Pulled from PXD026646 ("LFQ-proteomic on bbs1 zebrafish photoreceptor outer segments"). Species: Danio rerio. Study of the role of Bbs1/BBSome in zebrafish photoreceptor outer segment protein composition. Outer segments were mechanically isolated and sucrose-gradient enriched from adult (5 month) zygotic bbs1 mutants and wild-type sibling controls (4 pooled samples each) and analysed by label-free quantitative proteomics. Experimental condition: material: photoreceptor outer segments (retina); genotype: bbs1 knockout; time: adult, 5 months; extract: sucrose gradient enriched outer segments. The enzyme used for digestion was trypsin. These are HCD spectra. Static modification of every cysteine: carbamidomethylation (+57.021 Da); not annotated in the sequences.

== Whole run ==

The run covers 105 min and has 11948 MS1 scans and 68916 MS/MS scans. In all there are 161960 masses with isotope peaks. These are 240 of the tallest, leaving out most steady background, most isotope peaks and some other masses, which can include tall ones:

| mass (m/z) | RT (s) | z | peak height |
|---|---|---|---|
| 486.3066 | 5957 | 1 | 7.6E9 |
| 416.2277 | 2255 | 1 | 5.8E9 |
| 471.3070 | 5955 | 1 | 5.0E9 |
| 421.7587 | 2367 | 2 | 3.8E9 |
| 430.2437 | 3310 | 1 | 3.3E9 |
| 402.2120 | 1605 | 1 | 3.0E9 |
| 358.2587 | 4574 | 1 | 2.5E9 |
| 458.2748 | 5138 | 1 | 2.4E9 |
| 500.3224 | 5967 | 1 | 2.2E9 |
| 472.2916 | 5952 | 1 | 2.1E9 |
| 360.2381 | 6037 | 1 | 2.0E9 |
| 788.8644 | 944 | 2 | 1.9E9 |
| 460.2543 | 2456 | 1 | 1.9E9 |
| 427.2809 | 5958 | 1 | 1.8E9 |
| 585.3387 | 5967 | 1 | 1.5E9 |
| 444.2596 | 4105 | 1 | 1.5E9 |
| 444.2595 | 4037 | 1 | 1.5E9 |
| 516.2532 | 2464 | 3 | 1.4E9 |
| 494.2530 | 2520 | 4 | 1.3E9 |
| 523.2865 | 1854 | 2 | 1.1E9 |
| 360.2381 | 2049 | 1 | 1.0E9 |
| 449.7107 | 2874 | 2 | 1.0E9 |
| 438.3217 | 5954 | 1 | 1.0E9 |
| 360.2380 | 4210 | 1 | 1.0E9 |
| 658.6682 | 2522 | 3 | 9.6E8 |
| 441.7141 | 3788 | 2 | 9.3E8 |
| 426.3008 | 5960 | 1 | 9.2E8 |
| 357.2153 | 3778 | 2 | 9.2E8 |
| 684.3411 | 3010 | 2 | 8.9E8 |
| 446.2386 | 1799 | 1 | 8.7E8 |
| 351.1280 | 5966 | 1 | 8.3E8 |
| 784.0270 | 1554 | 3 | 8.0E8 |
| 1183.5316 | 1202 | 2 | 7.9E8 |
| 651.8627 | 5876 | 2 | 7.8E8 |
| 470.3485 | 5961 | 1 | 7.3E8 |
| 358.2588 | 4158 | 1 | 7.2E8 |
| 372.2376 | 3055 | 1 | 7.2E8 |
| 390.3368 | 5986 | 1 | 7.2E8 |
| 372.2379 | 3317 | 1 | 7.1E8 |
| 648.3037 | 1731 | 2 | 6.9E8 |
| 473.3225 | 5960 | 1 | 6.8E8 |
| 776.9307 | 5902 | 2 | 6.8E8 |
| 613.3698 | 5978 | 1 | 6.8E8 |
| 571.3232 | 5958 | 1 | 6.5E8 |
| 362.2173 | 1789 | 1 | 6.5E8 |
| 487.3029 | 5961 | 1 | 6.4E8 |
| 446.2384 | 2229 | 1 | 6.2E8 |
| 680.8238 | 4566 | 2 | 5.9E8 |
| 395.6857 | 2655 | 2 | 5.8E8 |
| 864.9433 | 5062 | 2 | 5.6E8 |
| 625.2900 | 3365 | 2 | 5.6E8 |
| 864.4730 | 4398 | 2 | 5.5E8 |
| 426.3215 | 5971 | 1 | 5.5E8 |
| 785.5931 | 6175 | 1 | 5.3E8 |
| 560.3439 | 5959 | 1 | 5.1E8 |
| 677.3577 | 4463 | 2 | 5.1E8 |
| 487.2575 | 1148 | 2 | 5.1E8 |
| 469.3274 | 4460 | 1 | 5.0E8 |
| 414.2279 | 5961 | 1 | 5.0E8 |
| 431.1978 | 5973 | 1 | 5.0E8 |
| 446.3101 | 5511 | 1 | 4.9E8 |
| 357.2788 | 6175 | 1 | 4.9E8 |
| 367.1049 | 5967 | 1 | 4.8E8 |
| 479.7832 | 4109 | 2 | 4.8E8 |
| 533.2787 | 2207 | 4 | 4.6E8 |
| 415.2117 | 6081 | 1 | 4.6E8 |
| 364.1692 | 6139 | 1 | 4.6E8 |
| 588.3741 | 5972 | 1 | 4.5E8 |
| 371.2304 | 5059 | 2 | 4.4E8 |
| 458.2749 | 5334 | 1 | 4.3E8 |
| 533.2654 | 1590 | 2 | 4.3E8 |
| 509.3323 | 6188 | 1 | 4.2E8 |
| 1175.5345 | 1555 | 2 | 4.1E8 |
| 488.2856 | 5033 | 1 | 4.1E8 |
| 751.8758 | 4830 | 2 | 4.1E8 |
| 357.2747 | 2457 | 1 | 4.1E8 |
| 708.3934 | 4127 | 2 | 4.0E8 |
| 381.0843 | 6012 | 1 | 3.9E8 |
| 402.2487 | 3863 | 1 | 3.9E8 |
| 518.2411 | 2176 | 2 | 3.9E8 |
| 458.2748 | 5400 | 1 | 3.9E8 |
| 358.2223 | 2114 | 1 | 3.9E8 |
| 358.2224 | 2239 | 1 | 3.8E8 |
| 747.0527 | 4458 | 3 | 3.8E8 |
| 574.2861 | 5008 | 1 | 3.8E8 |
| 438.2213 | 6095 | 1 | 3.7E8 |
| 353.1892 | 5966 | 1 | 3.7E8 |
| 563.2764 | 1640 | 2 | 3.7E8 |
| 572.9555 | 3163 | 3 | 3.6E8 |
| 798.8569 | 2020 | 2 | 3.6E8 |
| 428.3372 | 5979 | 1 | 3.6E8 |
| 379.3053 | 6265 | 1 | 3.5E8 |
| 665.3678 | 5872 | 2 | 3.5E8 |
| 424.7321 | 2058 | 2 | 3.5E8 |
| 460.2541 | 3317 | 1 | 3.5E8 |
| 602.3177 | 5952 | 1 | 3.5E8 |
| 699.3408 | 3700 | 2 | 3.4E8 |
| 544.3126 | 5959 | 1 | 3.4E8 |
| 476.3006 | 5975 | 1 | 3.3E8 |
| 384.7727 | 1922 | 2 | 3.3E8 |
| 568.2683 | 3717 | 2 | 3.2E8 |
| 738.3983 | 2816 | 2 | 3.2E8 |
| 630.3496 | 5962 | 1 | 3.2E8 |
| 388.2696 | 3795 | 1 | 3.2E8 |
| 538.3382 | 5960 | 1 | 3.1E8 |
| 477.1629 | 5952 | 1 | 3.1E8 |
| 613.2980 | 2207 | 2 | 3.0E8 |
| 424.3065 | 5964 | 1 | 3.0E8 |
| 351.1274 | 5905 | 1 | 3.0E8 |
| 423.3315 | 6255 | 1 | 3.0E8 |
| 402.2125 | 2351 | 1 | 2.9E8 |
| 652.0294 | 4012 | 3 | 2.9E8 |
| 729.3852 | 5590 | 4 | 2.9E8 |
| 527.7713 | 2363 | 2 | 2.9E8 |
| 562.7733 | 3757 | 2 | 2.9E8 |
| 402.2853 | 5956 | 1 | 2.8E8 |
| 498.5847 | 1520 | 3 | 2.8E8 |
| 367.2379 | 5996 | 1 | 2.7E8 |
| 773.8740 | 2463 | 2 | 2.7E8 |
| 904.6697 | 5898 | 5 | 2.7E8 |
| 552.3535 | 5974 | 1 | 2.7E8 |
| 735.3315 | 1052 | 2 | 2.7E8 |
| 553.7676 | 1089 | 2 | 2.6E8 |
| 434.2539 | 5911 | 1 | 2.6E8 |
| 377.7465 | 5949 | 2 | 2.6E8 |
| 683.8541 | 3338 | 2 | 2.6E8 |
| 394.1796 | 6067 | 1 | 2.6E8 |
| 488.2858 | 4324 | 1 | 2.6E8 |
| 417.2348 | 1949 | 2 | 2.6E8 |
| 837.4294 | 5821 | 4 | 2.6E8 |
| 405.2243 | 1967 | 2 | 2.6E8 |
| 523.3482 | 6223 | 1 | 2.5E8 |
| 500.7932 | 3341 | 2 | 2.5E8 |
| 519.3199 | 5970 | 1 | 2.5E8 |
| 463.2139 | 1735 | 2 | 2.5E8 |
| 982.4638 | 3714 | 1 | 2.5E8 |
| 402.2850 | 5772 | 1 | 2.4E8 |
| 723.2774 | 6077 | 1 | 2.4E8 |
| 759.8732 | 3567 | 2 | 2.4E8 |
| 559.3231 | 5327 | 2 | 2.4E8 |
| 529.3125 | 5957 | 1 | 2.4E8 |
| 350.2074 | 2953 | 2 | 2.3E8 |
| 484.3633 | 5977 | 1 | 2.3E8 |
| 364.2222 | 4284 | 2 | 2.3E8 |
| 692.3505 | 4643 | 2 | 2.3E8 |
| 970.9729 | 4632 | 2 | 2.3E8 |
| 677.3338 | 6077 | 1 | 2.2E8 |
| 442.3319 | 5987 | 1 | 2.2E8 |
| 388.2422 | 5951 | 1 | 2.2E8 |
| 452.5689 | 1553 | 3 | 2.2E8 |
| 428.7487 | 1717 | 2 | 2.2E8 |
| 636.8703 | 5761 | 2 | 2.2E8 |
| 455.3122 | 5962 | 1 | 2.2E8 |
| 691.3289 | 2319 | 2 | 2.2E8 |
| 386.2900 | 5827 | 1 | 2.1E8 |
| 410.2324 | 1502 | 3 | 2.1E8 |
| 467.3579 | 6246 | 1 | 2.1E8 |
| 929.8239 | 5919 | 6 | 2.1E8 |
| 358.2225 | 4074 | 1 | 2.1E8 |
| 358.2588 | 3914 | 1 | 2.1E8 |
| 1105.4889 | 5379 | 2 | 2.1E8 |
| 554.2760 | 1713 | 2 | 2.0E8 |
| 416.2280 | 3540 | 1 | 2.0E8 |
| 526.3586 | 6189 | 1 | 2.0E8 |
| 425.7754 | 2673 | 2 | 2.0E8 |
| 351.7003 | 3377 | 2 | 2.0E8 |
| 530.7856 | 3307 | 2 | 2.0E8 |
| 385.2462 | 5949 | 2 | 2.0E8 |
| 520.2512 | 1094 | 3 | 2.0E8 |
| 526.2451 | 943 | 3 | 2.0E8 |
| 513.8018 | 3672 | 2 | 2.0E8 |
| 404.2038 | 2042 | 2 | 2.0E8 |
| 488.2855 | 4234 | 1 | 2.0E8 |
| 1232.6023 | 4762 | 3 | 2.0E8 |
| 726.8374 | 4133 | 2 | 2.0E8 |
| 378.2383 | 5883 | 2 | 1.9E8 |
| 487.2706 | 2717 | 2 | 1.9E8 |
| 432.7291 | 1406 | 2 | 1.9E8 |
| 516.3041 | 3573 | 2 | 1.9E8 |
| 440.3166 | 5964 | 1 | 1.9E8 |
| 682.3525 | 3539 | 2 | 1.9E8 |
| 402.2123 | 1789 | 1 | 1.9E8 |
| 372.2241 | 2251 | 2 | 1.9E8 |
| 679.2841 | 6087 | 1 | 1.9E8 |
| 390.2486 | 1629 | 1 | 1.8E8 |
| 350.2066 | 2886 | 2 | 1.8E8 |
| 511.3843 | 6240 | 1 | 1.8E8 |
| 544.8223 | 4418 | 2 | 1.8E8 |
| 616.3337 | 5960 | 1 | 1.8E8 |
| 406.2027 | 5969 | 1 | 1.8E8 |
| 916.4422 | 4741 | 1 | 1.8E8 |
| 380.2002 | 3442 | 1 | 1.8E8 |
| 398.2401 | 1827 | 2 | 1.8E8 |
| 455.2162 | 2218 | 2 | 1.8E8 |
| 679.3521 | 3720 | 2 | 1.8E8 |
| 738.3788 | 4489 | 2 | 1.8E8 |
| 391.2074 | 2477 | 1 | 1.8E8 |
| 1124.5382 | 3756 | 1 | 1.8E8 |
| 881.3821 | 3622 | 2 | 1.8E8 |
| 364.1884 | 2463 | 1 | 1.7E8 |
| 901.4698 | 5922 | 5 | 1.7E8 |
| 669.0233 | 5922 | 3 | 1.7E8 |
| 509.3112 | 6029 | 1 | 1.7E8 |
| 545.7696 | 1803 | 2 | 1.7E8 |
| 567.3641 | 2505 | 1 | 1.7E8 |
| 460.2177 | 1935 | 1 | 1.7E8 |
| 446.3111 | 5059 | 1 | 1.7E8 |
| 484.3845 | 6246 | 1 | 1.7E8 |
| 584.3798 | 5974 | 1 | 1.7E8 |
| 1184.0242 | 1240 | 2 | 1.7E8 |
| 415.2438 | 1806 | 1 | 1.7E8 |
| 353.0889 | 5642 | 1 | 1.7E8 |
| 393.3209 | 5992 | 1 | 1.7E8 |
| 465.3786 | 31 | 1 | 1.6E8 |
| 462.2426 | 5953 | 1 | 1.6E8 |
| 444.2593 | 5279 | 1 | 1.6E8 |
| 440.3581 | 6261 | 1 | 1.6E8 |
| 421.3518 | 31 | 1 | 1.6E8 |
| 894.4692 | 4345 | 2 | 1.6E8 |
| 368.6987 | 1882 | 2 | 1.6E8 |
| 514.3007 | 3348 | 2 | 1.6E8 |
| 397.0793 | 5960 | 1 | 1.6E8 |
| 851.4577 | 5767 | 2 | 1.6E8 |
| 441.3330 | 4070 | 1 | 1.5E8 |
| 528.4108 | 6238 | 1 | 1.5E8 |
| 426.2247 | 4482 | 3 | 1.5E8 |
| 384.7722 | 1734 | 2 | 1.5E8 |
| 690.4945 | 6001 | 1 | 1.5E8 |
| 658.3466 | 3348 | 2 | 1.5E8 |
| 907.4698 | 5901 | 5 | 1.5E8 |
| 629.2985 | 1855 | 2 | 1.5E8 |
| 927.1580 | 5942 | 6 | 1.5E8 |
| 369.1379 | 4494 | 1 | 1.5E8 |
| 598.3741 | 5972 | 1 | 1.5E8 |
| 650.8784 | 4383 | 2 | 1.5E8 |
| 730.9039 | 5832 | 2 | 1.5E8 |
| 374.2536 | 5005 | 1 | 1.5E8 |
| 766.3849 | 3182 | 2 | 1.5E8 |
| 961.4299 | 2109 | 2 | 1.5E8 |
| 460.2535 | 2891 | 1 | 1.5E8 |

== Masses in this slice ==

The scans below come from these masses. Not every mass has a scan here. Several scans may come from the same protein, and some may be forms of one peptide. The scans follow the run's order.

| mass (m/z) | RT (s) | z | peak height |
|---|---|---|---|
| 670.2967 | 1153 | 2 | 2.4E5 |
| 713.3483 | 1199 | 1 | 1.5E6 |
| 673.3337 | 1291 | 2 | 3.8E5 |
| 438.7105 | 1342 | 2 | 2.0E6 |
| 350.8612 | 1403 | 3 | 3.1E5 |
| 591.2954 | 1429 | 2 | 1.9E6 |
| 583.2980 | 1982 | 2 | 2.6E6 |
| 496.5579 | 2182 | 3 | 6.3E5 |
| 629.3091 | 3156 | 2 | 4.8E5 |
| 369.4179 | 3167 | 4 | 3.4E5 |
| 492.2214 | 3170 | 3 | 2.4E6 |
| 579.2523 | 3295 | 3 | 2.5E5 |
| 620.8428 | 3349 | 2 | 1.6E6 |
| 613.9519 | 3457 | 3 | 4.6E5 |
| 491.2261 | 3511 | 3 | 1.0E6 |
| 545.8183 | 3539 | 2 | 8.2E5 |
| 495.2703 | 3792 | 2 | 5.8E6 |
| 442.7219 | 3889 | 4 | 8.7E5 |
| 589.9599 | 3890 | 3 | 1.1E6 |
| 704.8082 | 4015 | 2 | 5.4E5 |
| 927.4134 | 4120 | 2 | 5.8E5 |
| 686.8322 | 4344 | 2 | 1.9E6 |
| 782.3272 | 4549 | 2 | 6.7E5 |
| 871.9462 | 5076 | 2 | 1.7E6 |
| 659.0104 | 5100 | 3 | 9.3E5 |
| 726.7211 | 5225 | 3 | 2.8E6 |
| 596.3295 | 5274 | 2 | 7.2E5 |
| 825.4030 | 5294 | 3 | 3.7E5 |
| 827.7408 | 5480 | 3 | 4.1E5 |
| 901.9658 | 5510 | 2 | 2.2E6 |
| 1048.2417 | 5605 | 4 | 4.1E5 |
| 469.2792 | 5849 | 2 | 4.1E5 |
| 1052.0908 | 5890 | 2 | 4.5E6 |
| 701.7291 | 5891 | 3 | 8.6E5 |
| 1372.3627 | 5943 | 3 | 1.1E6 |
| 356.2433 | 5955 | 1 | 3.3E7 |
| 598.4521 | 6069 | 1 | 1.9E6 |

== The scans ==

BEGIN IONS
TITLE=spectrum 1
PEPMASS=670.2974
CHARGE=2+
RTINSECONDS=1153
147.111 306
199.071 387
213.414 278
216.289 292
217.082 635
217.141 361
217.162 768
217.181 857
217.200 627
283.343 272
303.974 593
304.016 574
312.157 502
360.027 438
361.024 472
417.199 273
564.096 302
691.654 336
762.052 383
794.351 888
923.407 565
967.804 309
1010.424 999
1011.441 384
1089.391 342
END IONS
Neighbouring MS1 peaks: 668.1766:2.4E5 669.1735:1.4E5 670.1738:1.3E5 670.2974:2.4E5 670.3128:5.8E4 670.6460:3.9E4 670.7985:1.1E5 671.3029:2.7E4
Peak assignments: y1 at 147.11; b2-H2O at 199.07; b2 at 217.08; b3-H2O at 312.16; b4 at 417.20; y7 at 794.35; y8 at 923.41; y9 at 1010.42
Shortlist:
1. DTLSESSEQDTK [fairly high]
Source protein: Erythrocyte membrane protein band 4.1-like 4A (epb41l4a, E7F2L0)

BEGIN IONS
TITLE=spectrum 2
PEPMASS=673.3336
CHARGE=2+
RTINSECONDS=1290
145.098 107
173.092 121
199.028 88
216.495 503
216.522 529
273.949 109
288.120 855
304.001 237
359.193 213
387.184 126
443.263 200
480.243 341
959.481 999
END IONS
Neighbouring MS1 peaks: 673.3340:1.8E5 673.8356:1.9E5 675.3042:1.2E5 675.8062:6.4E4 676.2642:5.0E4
Peak assignments: a2 at 145.10; b2 at 173.09; b3 at 288.12; a4 at 359.19; b4 at 387.18; y4 at 443.26; y10^2 at 480.24; y10 at 959.48
Shortlist:
1. TADVPGSSSTPAQK [fairly high]
Source protein: Erythrocyte membrane protein band 4.1-like 4A (epb41l4a, E7F2L0)

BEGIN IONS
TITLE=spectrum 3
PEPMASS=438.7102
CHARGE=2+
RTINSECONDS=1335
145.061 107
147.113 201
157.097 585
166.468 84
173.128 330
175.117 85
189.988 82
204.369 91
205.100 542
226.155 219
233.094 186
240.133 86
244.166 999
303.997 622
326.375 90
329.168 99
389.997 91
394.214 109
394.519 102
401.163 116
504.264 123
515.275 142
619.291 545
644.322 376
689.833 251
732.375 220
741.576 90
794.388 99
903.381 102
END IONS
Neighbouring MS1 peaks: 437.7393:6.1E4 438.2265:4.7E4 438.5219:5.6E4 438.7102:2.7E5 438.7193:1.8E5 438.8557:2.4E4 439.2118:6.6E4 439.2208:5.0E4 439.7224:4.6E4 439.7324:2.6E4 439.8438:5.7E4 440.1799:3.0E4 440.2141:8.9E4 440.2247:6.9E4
Peak assignments: y1 at 147.11; a2 at 205.10; y2-H2O at 226.16; b2 at 233.09; y2 at 244.17; EGVD internal at 401.16; y5 at 515.28; y6 at 644.32
Shortlist:
1. TMEGVDPK [fairly high]
Source protein: Rab GDP dissociation inhibitor (gdi2, Q7ZVL9)

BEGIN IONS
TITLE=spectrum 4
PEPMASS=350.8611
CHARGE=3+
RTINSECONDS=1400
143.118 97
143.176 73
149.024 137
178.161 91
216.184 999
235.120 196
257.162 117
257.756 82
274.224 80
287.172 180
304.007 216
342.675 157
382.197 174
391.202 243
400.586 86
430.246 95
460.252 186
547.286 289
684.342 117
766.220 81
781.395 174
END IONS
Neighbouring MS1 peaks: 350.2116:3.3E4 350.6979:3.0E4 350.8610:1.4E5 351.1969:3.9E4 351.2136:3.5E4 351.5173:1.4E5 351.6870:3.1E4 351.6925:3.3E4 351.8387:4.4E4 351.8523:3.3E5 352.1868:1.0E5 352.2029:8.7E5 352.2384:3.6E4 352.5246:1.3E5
Peak assignments: a2 at 143.12; y6^2 at 342.68; y7-H2O^2 at 382.20; y7^2 at 391.20; y4 at 460.25; y5 at 547.29; y6 at 684.34; y7 at 781.40
Shortlist:
1. VAVPHSPSTR [fairly high]
Source protein: Carboxypeptidase E (cpe, Q6NSM5)

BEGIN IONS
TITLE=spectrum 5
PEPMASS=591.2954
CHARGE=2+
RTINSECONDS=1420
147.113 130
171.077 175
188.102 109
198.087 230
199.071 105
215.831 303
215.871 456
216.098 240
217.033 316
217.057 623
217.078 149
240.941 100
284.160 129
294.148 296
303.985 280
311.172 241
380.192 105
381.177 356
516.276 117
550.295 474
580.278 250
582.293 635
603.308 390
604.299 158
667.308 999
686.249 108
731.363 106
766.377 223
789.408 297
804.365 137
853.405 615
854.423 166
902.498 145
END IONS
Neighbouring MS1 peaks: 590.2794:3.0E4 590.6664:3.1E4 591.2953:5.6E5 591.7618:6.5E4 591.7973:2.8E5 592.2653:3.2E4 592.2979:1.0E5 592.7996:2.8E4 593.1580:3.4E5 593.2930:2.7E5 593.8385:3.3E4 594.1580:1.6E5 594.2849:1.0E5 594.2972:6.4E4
Peak assignments: y1 at 147.11; a2 at 188.10; b2-H2O at 198.09; b2-NH3 at 199.07; b2 at 216.10; y2 at 294.15; b3-H2O at 311.17; y5-CH4SO at 516.28; y5 at 580.28; precursor-H2O^2 at 582.29; y6-CH4SO at 603.31; y6 at 667.31; y7 at 766.38; y8-CH4SO at 789.41; y8 at 853.41; y9-CH4SO at 902.50
Shortlist:
1. QSISVSSAQM(+15.99)K [high]
Source protein: Carbonic anhydrase (ca2, A0A8M1PBD2)

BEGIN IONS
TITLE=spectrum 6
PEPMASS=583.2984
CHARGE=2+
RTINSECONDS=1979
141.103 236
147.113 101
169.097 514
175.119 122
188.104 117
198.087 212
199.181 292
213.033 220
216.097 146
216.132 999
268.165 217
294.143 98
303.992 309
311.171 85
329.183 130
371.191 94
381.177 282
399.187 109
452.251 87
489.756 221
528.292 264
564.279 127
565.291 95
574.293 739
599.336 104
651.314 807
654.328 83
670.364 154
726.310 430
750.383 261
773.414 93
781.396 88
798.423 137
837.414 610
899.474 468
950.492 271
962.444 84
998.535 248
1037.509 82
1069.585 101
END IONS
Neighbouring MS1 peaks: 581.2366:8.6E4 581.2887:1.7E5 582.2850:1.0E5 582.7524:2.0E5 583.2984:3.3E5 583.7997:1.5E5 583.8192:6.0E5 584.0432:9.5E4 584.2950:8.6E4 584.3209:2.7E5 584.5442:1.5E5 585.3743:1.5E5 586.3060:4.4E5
Against scan 5, the neutral mass is about 15.99 Da lighter. Shared peaks include that scan's b2 and y1. Shifted by that mass: scan 5's y5 to 564.28, y6 to 651.31, y7 to 750.38, y8 to 837.41.
Peak assignments: y1 at 147.11; a2 at 188.10; b2-H2O at 198.09; b2 at 216.10; b3-H2O at 311.17; b3 at 329.18; b4-NH3 at 399.19; y5 at 564.28; precursor-H2O^2 at 574.29; y6 at 651.31; y7 at 750.38; y8 at 837.41; y9 at 950.49
Shortlist:
1. QSISVSSAQMK [high]
Source protein: Carbonic anhydrase (ca2, A0A8M1PBD2)

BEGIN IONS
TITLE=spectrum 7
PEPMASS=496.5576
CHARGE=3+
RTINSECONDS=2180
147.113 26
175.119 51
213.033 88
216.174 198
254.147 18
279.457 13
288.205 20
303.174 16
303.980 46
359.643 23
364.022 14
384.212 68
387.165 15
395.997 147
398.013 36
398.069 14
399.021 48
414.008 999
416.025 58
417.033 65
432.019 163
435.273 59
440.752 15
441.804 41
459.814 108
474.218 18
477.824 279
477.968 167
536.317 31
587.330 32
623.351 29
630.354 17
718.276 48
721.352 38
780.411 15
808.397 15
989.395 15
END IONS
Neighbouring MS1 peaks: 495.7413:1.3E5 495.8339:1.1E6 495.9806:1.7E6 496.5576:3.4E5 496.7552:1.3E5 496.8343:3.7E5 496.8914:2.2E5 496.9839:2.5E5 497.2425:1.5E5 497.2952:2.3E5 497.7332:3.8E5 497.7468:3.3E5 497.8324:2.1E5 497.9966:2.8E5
Peak assignments: y1 at 175.12; y2 at 288.21; y5-H2O^2 at 303.17; b7^2 at 359.64; y3 at 435.27; y4 at 536.32; y5 at 623.35; b7 at 718.28; b10-CH4SO at 989.40
Shortlist:
1. TGSHGYDM(+15.99)STFIR [fairly high]
Source protein: Clathrin coat assembly protein AP180 isoform X1 (snap91a, A0A8N7T6A8)

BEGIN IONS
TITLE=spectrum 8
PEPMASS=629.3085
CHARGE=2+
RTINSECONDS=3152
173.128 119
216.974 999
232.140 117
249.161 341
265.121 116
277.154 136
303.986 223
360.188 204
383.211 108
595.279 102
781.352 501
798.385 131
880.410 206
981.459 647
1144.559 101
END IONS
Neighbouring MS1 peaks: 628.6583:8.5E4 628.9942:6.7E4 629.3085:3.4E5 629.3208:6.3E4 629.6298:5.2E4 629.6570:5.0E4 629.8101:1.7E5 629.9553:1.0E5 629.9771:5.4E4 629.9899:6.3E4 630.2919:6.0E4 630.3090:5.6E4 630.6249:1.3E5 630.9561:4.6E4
Peak assignments: y2 at 232.14; a2 at 249.16; b2 at 277.15; b3-H2O at 360.19; y5 at 595.28; y7 at 781.35; y8 at 880.41; y9 at 981.46
Shortlist:
1. IYTVGESFEGR [high]
Source protein: Carboxypeptidase E (cpe, Q6NSM5)

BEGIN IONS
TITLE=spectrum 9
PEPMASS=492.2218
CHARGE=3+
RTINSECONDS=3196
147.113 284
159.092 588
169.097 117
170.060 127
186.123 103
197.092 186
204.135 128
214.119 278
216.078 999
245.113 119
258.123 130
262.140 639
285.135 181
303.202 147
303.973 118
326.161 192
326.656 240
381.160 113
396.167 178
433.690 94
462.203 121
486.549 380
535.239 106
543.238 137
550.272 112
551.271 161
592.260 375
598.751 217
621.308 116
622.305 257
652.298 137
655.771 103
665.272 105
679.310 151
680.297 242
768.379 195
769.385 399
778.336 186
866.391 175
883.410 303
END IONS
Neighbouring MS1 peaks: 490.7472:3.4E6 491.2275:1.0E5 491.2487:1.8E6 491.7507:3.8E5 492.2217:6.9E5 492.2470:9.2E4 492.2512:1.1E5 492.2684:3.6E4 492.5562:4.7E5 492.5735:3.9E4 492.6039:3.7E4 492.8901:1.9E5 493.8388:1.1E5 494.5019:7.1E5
Peak assignments: y1 at 147.11; immonium W at 159.09; y2-NH3 at 245.11; b2-H2O at 258.12; y2 at 262.14; FH internal at 285.14; y7-NH3^2 at 381.16; b3-NH3 at 396.17; b6-NH3^2 at 433.69; b7-NH3^2 at 462.20; precursor-NH3^3 at 486.55; y5 at 535.24; b4-NH3 at 543.24; y6 at 592.26; b10-NH3^2 at 598.75; b11-H2O^2 at 655.77; b5-H2O at 679.31; b5-NH3 at 680.30; y7 at 778.34; b6 at 883.41
Shortlist:
1. QFHFHWGSADDK [fairly high]
Source protein: Carbonic anhydrase (ca2, A0A8M1PBD2)

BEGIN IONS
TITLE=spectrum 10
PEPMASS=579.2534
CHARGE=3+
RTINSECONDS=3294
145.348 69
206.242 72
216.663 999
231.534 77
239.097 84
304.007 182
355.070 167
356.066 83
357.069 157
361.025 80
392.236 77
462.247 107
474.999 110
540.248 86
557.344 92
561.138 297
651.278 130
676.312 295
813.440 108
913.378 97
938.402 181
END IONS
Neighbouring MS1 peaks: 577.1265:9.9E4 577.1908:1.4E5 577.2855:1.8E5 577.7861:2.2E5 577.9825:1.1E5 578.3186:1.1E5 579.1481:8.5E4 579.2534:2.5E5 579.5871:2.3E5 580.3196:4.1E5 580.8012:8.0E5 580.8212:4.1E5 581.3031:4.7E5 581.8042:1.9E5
Peak assignments: y5 at 651.28; b6 at 676.31; y7 at 913.38; b8 at 938.40
Shortlist:
1. RMTGTEFDFAEM(+15.99)ER [fairly high]
Source protein: Rab GDP dissociation inhibitor (gdi2, Q7ZVL9)

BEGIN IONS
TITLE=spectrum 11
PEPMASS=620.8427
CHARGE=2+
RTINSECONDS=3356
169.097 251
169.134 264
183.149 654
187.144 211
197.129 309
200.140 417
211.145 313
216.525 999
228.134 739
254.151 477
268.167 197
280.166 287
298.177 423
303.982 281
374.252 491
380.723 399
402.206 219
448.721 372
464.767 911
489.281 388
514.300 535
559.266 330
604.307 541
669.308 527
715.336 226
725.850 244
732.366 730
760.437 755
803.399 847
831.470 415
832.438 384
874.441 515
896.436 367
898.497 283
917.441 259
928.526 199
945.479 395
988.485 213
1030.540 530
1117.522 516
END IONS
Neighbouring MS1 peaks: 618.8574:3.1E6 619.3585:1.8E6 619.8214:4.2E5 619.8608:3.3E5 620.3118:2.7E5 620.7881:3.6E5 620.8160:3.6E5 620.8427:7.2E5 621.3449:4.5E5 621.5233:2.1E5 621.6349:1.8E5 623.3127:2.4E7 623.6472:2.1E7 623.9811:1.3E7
Peak assignments: none
Shortlist: no peptide assigned

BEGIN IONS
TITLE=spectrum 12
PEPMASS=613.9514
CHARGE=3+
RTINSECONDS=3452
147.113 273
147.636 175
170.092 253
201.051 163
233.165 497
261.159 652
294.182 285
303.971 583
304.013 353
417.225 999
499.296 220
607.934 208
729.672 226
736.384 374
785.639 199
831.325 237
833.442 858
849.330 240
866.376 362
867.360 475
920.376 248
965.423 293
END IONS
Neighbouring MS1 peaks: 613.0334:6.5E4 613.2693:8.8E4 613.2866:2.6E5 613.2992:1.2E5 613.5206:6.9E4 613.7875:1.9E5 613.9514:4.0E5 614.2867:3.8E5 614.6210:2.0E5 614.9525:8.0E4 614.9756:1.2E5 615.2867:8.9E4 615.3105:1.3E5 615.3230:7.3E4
Peak assignments: y1 at 147.11; y2 at 294.18; y7^2 at 417.23; y6 at 736.38; b8-H2O at 831.33; y7 at 833.44; b9 at 920.38
Shortlist:
1. SGSTHEYSASPDDLVFK [fairly high]
Source protein: Carboxypeptidase E (cpe, Q6NSM5)

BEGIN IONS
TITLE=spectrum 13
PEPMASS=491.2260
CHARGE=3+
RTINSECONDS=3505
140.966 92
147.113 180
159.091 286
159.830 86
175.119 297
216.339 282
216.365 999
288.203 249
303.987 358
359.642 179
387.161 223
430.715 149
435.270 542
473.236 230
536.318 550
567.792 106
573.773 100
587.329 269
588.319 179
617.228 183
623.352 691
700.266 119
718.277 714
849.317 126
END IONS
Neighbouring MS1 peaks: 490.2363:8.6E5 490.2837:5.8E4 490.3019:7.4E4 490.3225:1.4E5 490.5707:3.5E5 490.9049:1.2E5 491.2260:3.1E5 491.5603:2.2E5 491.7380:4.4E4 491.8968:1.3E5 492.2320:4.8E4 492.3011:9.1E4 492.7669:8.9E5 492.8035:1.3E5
Relative to scan 7, this peptide measures about 15.99 Da lighter. Recurring here: that scan's b7, b7^2, y1, y2, y3, y4 and y5.
Peak assignments: y1 at 175.12; y2 at 288.20; b7^2 at 359.64; y3 at 435.27; y4 at 536.32; y5 at 623.35; b7-H2O at 700.27; b7 at 718.28; b8 at 849.32
Shortlist:
1. TGSHGYDMSTFIR [high]
Source protein: Clathrin coat assembly protein AP180 isoform X1 (snap91a, A0A8N7T6A8)

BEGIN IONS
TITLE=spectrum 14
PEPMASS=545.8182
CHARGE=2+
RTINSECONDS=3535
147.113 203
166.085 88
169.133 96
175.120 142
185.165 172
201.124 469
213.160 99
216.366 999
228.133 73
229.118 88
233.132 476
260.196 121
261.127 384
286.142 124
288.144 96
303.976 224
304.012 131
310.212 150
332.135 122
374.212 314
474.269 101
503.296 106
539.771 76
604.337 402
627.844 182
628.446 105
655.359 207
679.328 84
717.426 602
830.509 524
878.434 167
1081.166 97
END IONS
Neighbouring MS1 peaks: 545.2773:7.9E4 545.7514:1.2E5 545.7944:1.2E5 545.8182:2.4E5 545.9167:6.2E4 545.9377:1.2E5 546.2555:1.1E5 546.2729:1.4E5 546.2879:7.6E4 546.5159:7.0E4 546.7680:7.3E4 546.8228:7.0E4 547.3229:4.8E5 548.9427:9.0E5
Peak assignments: y1 at 175.12; VT internal at 201.12; QV internal at 228.13; a2 at 233.13; b2 at 261.13; b3-CH4SO at 310.21; b3 at 374.21; y4 at 503.30; y5 at 604.34; y6 at 717.43; y7 at 830.51
Shortlist:
1. M(+15.99)LLITQVTR [high]
Source protein: Rab GDP dissociation inhibitor (gdi2, Q7ZVL9)

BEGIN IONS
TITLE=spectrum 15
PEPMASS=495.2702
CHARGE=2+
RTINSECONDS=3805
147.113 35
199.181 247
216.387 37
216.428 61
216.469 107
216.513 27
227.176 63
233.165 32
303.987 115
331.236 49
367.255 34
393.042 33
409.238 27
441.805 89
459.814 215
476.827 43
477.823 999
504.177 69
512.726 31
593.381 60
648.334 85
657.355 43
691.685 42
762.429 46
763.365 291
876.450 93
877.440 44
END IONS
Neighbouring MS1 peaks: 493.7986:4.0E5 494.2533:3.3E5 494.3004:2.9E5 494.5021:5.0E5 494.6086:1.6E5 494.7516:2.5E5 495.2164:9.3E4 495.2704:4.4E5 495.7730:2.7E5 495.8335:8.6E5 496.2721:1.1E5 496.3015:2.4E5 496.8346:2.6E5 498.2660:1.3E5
Peak assignments: y1 at 147.11; a2 at 199.18; b2 at 227.18; y3 at 331.24; y6 at 648.33; y7 at 763.37; y8 at 876.45
Shortlist:
1. ILDAMDAIK [fairly high]
Source protein: Carbonic anhydrase (ca2, A0A8M1PBD2)

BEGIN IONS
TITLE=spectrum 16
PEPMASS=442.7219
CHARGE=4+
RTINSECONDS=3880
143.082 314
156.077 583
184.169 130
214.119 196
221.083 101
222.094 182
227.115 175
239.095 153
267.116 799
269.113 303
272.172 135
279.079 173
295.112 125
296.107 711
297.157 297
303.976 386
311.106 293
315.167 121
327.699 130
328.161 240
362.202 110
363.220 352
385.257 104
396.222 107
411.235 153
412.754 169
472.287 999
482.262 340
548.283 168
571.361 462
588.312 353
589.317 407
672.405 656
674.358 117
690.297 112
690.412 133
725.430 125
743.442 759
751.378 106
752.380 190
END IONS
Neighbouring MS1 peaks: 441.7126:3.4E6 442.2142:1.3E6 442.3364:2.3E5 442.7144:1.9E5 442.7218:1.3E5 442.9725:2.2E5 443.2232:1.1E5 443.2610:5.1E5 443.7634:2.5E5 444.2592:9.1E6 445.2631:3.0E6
Peak assignments: a2 at 296.11; y3 at 362.20; y12^3 at 482.26; y4 at 548.28; y11^2 at 674.36
Shortlist:
1. CYPAELHLVHWNTK [fairly high]
Source protein: Carbonic anhydrase (ca2, A0A8M1PBD2)

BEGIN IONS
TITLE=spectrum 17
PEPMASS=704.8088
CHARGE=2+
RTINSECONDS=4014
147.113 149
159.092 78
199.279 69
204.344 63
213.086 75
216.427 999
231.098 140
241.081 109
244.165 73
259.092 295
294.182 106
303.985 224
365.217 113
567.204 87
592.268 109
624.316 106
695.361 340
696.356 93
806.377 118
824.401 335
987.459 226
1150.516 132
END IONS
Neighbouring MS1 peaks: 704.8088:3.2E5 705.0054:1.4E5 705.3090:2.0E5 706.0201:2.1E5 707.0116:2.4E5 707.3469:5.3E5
Peak assignments: y1 at 147.11; a2 at 231.10; b2-H2O at 241.08; b2 at 259.09; y2 at 294.18; y3 at 365.22; b4-H2O at 567.20; y5 at 624.32; y7 at 824.40; y8 at 987.46; y9 at 1150.52
Shortlist:
1. EEYYEAMQAFK [high]
Source protein: Serotransferrin (tfa, B8JL43)

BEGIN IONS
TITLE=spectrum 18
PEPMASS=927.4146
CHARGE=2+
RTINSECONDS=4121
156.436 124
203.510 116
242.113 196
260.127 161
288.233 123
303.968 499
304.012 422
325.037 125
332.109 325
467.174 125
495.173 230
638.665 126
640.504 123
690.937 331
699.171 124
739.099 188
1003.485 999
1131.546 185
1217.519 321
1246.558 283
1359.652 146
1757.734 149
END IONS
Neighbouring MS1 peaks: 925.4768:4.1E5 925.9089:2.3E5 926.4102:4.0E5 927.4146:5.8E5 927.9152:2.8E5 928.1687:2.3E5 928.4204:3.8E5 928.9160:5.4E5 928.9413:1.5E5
Peak assignments: b3 at 332.11; a4 at 467.17; b4 at 495.17; y8 at 1003.49; y9 at 1131.55; y10 at 1246.56; y11 at 1359.65
Shortlist:
1. TDDYLDQPCIETIN(+0.98)R [medium]
Source protein: Rab GDP dissociation inhibitor (gdi2, Q7ZVL9), if the peptide is right

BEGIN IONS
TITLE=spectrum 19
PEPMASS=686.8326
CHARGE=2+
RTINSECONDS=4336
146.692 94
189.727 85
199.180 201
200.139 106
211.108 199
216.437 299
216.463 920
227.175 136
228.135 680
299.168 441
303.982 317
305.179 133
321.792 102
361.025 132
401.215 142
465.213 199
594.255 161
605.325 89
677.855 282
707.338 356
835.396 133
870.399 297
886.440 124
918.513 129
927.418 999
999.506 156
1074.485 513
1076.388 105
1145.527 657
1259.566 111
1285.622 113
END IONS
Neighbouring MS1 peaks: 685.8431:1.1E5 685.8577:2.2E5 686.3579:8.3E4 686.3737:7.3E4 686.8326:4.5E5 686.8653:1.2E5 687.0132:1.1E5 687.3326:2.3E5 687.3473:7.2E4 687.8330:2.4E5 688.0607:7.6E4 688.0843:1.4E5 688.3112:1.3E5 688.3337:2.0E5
Peak assignments: a2 at 200.14; b2-NH3 at 211.11; b2 at 228.14; b3 at 299.17; y3 at 305.18; y4 at 465.21; y5 at 594.26; y6 at 707.34; y7 at 870.40; y8 at 927.42; y9 at 1074.49; y10 at 1145.53; y11 at 1259.57
Shortlist:
1. INAFGYLECSAK [high]
Source protein: Rho-related GTP-binding protein RhoA-A (rhoaa, Q6NUX8) (or a close relative)

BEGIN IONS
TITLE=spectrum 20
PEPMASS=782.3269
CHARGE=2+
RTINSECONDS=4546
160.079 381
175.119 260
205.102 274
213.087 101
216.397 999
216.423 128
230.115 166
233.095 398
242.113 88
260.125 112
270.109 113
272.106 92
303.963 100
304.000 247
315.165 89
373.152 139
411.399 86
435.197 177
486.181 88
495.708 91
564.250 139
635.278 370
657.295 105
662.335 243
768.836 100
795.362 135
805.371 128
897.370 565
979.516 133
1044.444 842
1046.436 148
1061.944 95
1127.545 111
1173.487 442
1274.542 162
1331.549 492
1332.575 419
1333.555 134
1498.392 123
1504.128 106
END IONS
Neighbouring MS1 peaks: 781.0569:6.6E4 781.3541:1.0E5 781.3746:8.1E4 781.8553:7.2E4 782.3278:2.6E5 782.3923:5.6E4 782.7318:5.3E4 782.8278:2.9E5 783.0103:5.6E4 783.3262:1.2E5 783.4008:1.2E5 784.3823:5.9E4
Peak assignments: y1 at 175.12; a2 at 205.10; b2 at 233.10; TGT-H2O internal at 242.11; TGT internal at 260.13; b3-H2O at 272.11; b4-H2O at 373.15; y3 at 435.20; y4 at 564.25; y5 at 635.28; y7 at 897.37; y8 at 1044.44; y9 at 1173.49; y10 at 1274.54; y11 at 1331.55
Shortlist:
1. MTGTEFDFAEMER [high]
Source protein: Rab GDP dissociation inhibitor (gdi2, Q7ZVL9)

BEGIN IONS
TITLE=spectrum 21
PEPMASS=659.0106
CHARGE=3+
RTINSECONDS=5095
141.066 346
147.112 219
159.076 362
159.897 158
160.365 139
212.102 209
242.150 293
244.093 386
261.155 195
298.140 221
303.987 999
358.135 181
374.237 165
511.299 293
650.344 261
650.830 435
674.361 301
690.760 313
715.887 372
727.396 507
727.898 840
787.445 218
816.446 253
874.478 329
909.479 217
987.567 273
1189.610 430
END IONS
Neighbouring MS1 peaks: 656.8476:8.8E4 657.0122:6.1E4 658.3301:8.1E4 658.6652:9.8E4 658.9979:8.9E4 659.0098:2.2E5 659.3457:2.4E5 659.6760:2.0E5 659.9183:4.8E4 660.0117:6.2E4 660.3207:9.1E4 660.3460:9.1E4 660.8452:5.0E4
Peak assignments: b2-H2O at 141.07; y1 at 147.11; b2 at 159.08; b3-H2O at 212.10; LQ internal at 242.15; y2 at 261.16; y3 at 374.24; y4 at 511.30; y11-H2O^2 at 650.34; y11-NH3^2 at 650.83; y5 at 674.36; y12^2 at 715.89; y6 at 787.45; y7 at 874.48; y8 at 987.57; y10 at 1189.61
Shortlist:
1. GTADSILQSDLSLYHLNK [high]
Source protein: Protein phosphatase 1E isoform X1 (ppm1e, A0AC58GK46)

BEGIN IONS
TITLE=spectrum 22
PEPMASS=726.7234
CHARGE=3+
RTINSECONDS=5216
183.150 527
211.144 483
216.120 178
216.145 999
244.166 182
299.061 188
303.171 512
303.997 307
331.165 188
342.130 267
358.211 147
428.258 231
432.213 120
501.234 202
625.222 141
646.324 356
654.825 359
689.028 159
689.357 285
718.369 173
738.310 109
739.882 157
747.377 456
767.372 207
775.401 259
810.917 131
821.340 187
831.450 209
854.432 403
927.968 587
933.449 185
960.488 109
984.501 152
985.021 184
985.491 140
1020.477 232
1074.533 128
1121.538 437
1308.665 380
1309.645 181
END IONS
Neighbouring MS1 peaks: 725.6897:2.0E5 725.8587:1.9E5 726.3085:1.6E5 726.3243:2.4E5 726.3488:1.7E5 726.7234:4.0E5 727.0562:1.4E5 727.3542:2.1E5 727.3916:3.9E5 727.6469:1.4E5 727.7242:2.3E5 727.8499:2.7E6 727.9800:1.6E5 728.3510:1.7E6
Peak assignments: a2 at 183.15; b2 at 211.14; PIF internal at 358.21; y11-NH3^2 at 646.32; y11^2 at 654.83; y19^3 at 689.03; y19^3 isotope at 689.36; y6 at 718.37; y13^2 at 739.88; y14^2 at 775.40; y15^2 at 810.92; y7 at 831.45; y16^2 at 854.43; y17^2 at 927.97; y8 at 960.49; y18^2 at 984.50; y9 at 1074.53; y11 at 1308.67
Shortlist:
1. IPIFSAAGLPHNEIAAQICR [high]
Source protein: Vacuolar proton pump subunit B (atp6v1ba, Q8QHA7)

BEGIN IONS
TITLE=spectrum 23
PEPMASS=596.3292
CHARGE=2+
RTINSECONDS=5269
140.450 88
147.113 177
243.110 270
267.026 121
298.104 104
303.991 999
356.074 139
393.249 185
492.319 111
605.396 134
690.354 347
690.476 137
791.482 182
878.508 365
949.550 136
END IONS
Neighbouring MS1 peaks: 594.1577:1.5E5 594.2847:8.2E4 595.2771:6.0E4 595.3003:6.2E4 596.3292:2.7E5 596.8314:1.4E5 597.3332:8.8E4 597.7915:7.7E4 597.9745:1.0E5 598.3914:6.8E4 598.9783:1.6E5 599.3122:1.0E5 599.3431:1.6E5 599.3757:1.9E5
Peak assignments: y1 at 147.11; b3 at 243.11; y3 at 393.25; y4 at 492.32; y5 at 605.40; y6 at 791.48; y7 at 878.51; y8 at 949.55
Shortlist:
1. AGNASWIVVFK [high]
Source protein: Clathrin coat assembly protein AP180 isoform X1 (snap91a, A0A8N7T6A8)

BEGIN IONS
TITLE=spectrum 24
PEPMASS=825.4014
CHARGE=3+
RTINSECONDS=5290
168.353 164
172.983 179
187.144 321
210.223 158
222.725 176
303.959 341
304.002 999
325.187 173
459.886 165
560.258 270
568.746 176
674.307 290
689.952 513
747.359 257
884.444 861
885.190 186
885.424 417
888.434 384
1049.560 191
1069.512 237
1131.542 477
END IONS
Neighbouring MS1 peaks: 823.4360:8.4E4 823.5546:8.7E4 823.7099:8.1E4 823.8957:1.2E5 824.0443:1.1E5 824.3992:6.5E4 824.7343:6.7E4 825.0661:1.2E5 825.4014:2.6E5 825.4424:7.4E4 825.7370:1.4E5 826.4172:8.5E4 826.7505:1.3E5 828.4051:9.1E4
Peak assignments: b4 at 325.19; y4 at 560.26; y5 at 674.31; y7 at 884.44; y9 at 1069.51
Shortlist:
1. GPAVLAEDYLDIM(+15.99)GQPINPQCR via the M+1 peak [low]
Source protein: a variant or close relative of Vacuolar proton pump subunit B (atp6v1ba, Q8QHA7), if the peptide is right

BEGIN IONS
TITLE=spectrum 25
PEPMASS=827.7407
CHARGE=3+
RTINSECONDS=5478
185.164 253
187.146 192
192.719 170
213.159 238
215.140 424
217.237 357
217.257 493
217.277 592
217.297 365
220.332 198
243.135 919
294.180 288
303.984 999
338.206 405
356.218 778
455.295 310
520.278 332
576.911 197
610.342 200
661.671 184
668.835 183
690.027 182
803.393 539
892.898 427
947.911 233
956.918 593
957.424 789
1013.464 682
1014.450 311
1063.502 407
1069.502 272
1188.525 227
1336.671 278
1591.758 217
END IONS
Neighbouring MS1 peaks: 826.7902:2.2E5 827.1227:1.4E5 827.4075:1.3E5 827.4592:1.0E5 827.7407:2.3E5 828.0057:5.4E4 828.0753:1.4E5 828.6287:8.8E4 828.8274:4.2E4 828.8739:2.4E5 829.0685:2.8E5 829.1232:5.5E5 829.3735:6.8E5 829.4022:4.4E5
Peak assignments: LV-CO internal at 185.16; LV internal at 213.16; a2 at 215.14; b2 at 243.14; y2 at 294.18; b3-H2O at 338.21; b3 at 356.22; b4 at 455.30; y4 at 520.28; y12^2 at 668.84; y7 at 803.39; y17-H2O^2 at 947.91; y17^2 at 956.92; y17^2 isotope at 957.42; y18^2 at 1013.46; y9 at 1069.50; y12 at 1336.67
Shortlist:
1. ELLVLEMSDNPGIHEPGEPEFK via the M+1 peak [fairly high]
Source protein: Carboxypeptidase E (cpe, Q6NSM5)

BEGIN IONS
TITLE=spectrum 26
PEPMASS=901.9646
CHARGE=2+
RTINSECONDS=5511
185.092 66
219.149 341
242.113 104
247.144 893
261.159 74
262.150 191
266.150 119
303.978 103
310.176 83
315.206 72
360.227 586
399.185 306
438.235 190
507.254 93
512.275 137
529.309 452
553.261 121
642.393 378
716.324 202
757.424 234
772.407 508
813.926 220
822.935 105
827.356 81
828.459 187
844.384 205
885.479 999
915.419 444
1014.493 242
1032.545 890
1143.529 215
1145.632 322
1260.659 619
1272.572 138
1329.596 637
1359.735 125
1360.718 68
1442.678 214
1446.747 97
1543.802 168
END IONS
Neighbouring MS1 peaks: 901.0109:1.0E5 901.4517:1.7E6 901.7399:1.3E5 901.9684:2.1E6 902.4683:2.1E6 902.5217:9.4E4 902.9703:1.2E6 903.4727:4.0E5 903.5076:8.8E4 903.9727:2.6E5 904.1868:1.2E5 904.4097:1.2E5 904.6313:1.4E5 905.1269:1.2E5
Peak assignments: PS internal at 185.09; b3-H2O at 242.11; LF internal at 261.16; y2 at 262.15; PSVD internal at 399.19; y5-NH3 at 512.28; y5 at 529.31; y6 at 642.39; y7 at 757.42; y15^2 at 772.41; y16-H2O^2 at 813.93; y16^2 at 822.94; y8 at 828.46; y9 at 885.48; y10 at 1032.55; b12-H2O at 1143.53; y11 at 1145.63; y12 at 1260.66; y13 at 1359.74; y14 at 1446.75; y15 at 1543.80
Shortlist:
1. ASTPSVDLFGADLPAVSR [high]
Source protein: Clathrin coat assembly protein AP180 isoform X1 (snap91a, A0A8N7T6A8)

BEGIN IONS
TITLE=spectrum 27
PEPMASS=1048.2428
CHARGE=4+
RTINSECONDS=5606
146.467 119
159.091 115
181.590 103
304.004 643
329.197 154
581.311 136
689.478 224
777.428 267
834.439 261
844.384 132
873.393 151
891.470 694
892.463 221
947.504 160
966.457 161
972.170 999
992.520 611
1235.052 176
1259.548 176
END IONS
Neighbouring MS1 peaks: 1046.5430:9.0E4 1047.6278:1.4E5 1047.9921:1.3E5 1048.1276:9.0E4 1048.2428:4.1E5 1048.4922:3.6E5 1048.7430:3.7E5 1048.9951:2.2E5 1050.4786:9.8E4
Peak assignments: y5 at 581.31; y7 at 777.43; y9 at 891.47; y10 at 992.52
Shortlist:
1. YDPSTSLDIQNNGHSFQVSFVDDQNSSTLTGGPVTGTFR via the M+1 peak [low]
Source protein: Carbonic anhydrase (ca2, A0A8M1PBD2), if the peptide is right

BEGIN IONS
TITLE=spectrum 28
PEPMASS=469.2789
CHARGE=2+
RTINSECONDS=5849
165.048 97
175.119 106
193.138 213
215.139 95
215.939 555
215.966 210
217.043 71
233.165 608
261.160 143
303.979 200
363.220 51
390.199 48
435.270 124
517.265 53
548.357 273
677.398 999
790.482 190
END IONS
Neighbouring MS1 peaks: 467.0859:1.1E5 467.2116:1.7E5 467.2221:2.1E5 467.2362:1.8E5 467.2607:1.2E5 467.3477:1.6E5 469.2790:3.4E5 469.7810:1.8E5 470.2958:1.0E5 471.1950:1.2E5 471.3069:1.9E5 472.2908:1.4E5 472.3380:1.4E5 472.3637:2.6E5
Peak assignments: y1 at 175.12; a2 at 233.17; b2 at 261.16; b3 at 390.20; y3 at 435.27; y4 at 548.36; y5 at 677.40; y6 at 790.48
Shortlist:
1. FLELFLR [high]
Source protein: Protein phosphatase 1E isoform X1 (ppm1e, A0AC58GK46)

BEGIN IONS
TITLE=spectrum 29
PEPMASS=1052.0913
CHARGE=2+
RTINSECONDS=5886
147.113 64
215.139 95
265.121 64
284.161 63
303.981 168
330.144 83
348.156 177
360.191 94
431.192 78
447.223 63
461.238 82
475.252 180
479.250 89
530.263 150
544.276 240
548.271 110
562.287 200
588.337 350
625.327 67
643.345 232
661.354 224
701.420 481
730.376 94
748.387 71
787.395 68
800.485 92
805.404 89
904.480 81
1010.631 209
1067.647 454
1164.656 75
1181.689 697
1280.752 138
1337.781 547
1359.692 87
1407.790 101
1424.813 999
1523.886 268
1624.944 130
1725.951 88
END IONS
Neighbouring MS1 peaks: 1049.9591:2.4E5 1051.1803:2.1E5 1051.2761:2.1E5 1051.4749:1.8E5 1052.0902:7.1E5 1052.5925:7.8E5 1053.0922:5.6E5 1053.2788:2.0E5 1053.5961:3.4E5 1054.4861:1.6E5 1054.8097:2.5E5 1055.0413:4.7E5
Peak assignments: y1 at 147.11; b2 at 215.14; TY internal at 265.12; b3-H2O at 360.19; b4-H2O at 461.24; y4 at 475.25; b4 at 479.25; b5-H2O at 562.29; y5 at 588.34; b6-H2O at 661.35; y6 at 701.42; b7-H2O at 748.39; y7 at 800.49; b8-H2O at 805.40; b9-H2O at 904.48; y9 at 1010.63; y10 at 1067.65; y11-NH3 at 1164.66; y11 at 1181.69; y12 at 1280.75; y13 at 1337.78; y14-NH3 at 1407.79; y14 at 1424.81; y15 at 1523.89; y16 at 1624.94
Shortlist:
1. LTYTTVSGVNGPLVILDNVK [high]
Source protein: Vacuolar proton pump subunit B (atp6v1ba, Q8QHA7)

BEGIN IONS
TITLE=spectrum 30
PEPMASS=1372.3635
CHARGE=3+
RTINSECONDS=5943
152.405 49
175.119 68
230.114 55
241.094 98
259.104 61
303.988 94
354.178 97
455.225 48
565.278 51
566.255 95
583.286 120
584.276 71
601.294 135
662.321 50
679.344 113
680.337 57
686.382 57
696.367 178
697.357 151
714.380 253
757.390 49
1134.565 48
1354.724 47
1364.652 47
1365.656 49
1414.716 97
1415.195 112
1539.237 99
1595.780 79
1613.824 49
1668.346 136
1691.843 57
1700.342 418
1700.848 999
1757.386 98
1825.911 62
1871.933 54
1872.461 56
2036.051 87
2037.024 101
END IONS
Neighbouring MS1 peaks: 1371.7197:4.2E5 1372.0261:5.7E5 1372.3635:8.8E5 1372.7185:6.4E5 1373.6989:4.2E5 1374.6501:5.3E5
Peak assignments: y1 at 175.12; TQ internal at 230.11; b3-H2O at 241.09; b3 at 259.10; b4-H2O at 354.18; b5-H2O at 455.23; b6-H2O at 583.29; b6-NH3 at 584.28; b6 at 601.29; b7-H2O at 696.37; b7-NH3 at 697.36; b7 at 714.38; y25^2 at 1415.20; y27^2 at 1539.24; y28^2 at 1595.78; y14 at 1613.82; b31^2 at 1668.35; y30-H2O^2 at 1691.84; y30^2 at 1700.85; y31^2 at 1757.39; y16 at 1825.91; y33^2 at 1871.93; y18 at 2036.05
Shortlist:
1. NGSITQIPILTM(+15.99)PN(+0.98)DDITHPIPDLTGYITEGQVYVDR via the M+1 peak [fairly high]
Source protein: Vacuolar proton pump subunit B (atp6v1ba, Q8QHA7)

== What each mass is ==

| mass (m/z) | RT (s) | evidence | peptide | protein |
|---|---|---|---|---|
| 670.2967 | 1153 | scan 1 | DTLSESSEQDTK | epb41l4a |
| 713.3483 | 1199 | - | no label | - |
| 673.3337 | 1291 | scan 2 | TADVPGSSSTPAQK | epb41l4a |
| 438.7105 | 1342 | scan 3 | TMEGVDPK | gdi2 |
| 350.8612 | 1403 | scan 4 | VAVPHSPSTR | cpe |
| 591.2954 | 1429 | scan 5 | QSISVSSAQM(+15.99)K | ca2 |
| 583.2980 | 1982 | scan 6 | QSISVSSAQMK | ca2 |
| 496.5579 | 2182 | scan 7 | TGSHGYDM(+15.99)STFIR | snap91a |
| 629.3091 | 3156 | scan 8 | IYTVGESFEGR | cpe |
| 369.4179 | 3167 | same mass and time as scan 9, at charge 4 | QFHFHWGSADDK | ca2 |
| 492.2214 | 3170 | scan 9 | QFHFHWGSADDK | ca2 |
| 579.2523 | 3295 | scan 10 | RMTGTEFDFAEM(+15.99)ER | gdi2 |
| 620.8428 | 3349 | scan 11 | no label | - |
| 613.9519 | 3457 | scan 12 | SGSTHEYSASPDDLVFK | cpe |
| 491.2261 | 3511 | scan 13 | TGSHGYDMSTFIR | snap91a |
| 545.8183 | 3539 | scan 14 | M(+15.99)LLITQVTR | gdi2 |
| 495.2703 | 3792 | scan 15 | ILDAMDAIK | ca2 |
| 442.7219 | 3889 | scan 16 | CYPAELHLVHWNTK | ca2 |
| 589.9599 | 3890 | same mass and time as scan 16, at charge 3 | CYPAELHLVHWNTK | ca2 |
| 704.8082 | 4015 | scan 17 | EEYYEAMQAFK | tfa |
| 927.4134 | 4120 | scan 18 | TDDYLDQPCIETIN(+0.98)R (uncertain) | gdi2, if the peptide is right |
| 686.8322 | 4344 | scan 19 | INAFGYLECSAK | rhoaa (or a close relative) |
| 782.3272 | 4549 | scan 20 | MTGTEFDFAEMER | gdi2 |
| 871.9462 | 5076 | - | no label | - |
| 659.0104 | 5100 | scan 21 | GTADSILQSDLSLYHLNK | ppm1e |
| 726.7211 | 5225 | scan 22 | IPIFSAAGLPHNEIAAQICR | atp6v1ba |
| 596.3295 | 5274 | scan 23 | AGNASWIVVFK | snap91a |
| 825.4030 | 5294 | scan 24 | GPAVLAEDYLDIM(+15.99)GQPINPQCR via the M+1 peak (uncertain) | a variant or close relative of atp6v1ba, if the peptide is right |
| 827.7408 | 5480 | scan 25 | ELLVLEMSDNPGIHEPGEPEFK via the M+1 peak | cpe |
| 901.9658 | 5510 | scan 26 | ASTPSVDLFGADLPAVSR | snap91a |
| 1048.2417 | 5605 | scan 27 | YDPSTSLDIQNNGHSFQVSFVDDQNSSTLTGGPVTGTFR via the M+1 peak (uncertain) | ca2, if the peptide is right |
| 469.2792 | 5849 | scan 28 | FLELFLR | ppm1e |
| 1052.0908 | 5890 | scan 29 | LTYTTVSGVNGPLVILDNVK | atp6v1ba |
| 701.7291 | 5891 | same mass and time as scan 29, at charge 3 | LTYTTVSGVNGPLVILDNVK | atp6v1ba |
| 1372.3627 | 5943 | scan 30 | NGSITQIPILTM(+15.99)PN(+0.98)DDITHPIPDLTGYITEGQVYVDR via the M+1 peak | atp6v1ba |
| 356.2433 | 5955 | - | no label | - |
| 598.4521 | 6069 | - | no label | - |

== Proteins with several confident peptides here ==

- Scans 1 and 2: 2 peptides of Erythrocyte membrane protein band 4.1-like 4A (epb41l4a, E7F2L0). These scans cover residues 623-636 and 642-653 of its 671 residues.
- Scans 3, 10, 14 and 20: 4 peptides of Rab GDP dissociation inhibitor (gdi2, Q7ZVL9). These scans cover residues 90-98, 157-164 and 423-436 of its 448 residues. Scan 18 may belong here too.
- Scans 4, 8, 12 and 25: 4 peptides of Carboxypeptidase E (cpe, Q6NSM5). These scans cover residues 54-86, 241-257 and 413-422 of its 454 residues.
- Scans 5, 6, 9, 15 and 16: 4 peptides of Carbonic anhydrase (ca2, A0A8M1PBD2). These scans cover residues 92-103, 113-126, 159-167 and 213-223 of its 260 residues. Scan 27 may belong here too.
- Scans 7, 13, 23 and 26: 3 peptides of Clathrin coat assembly protein AP180 isoform X1 (snap91a, A0A8N7T6A8). These scans cover residues 67-77, 113-125 and 556-573 of its 923 residues.
- Scans 21 and 28: 2 peptides of Protein phosphatase 1E isoform X1 (ppm1e, A0AC58GK46). These scans cover residues 14-20 and 74-91 of its 638 residues.
- Scans 22, 29 and 30: 3 peptides of Vacuolar proton pump subunit B (atp6v1ba, Q8QHA7). These scans cover residues 36-55, 180-199 and 336-372 of its 506 residues. Scan 24 may belong here too.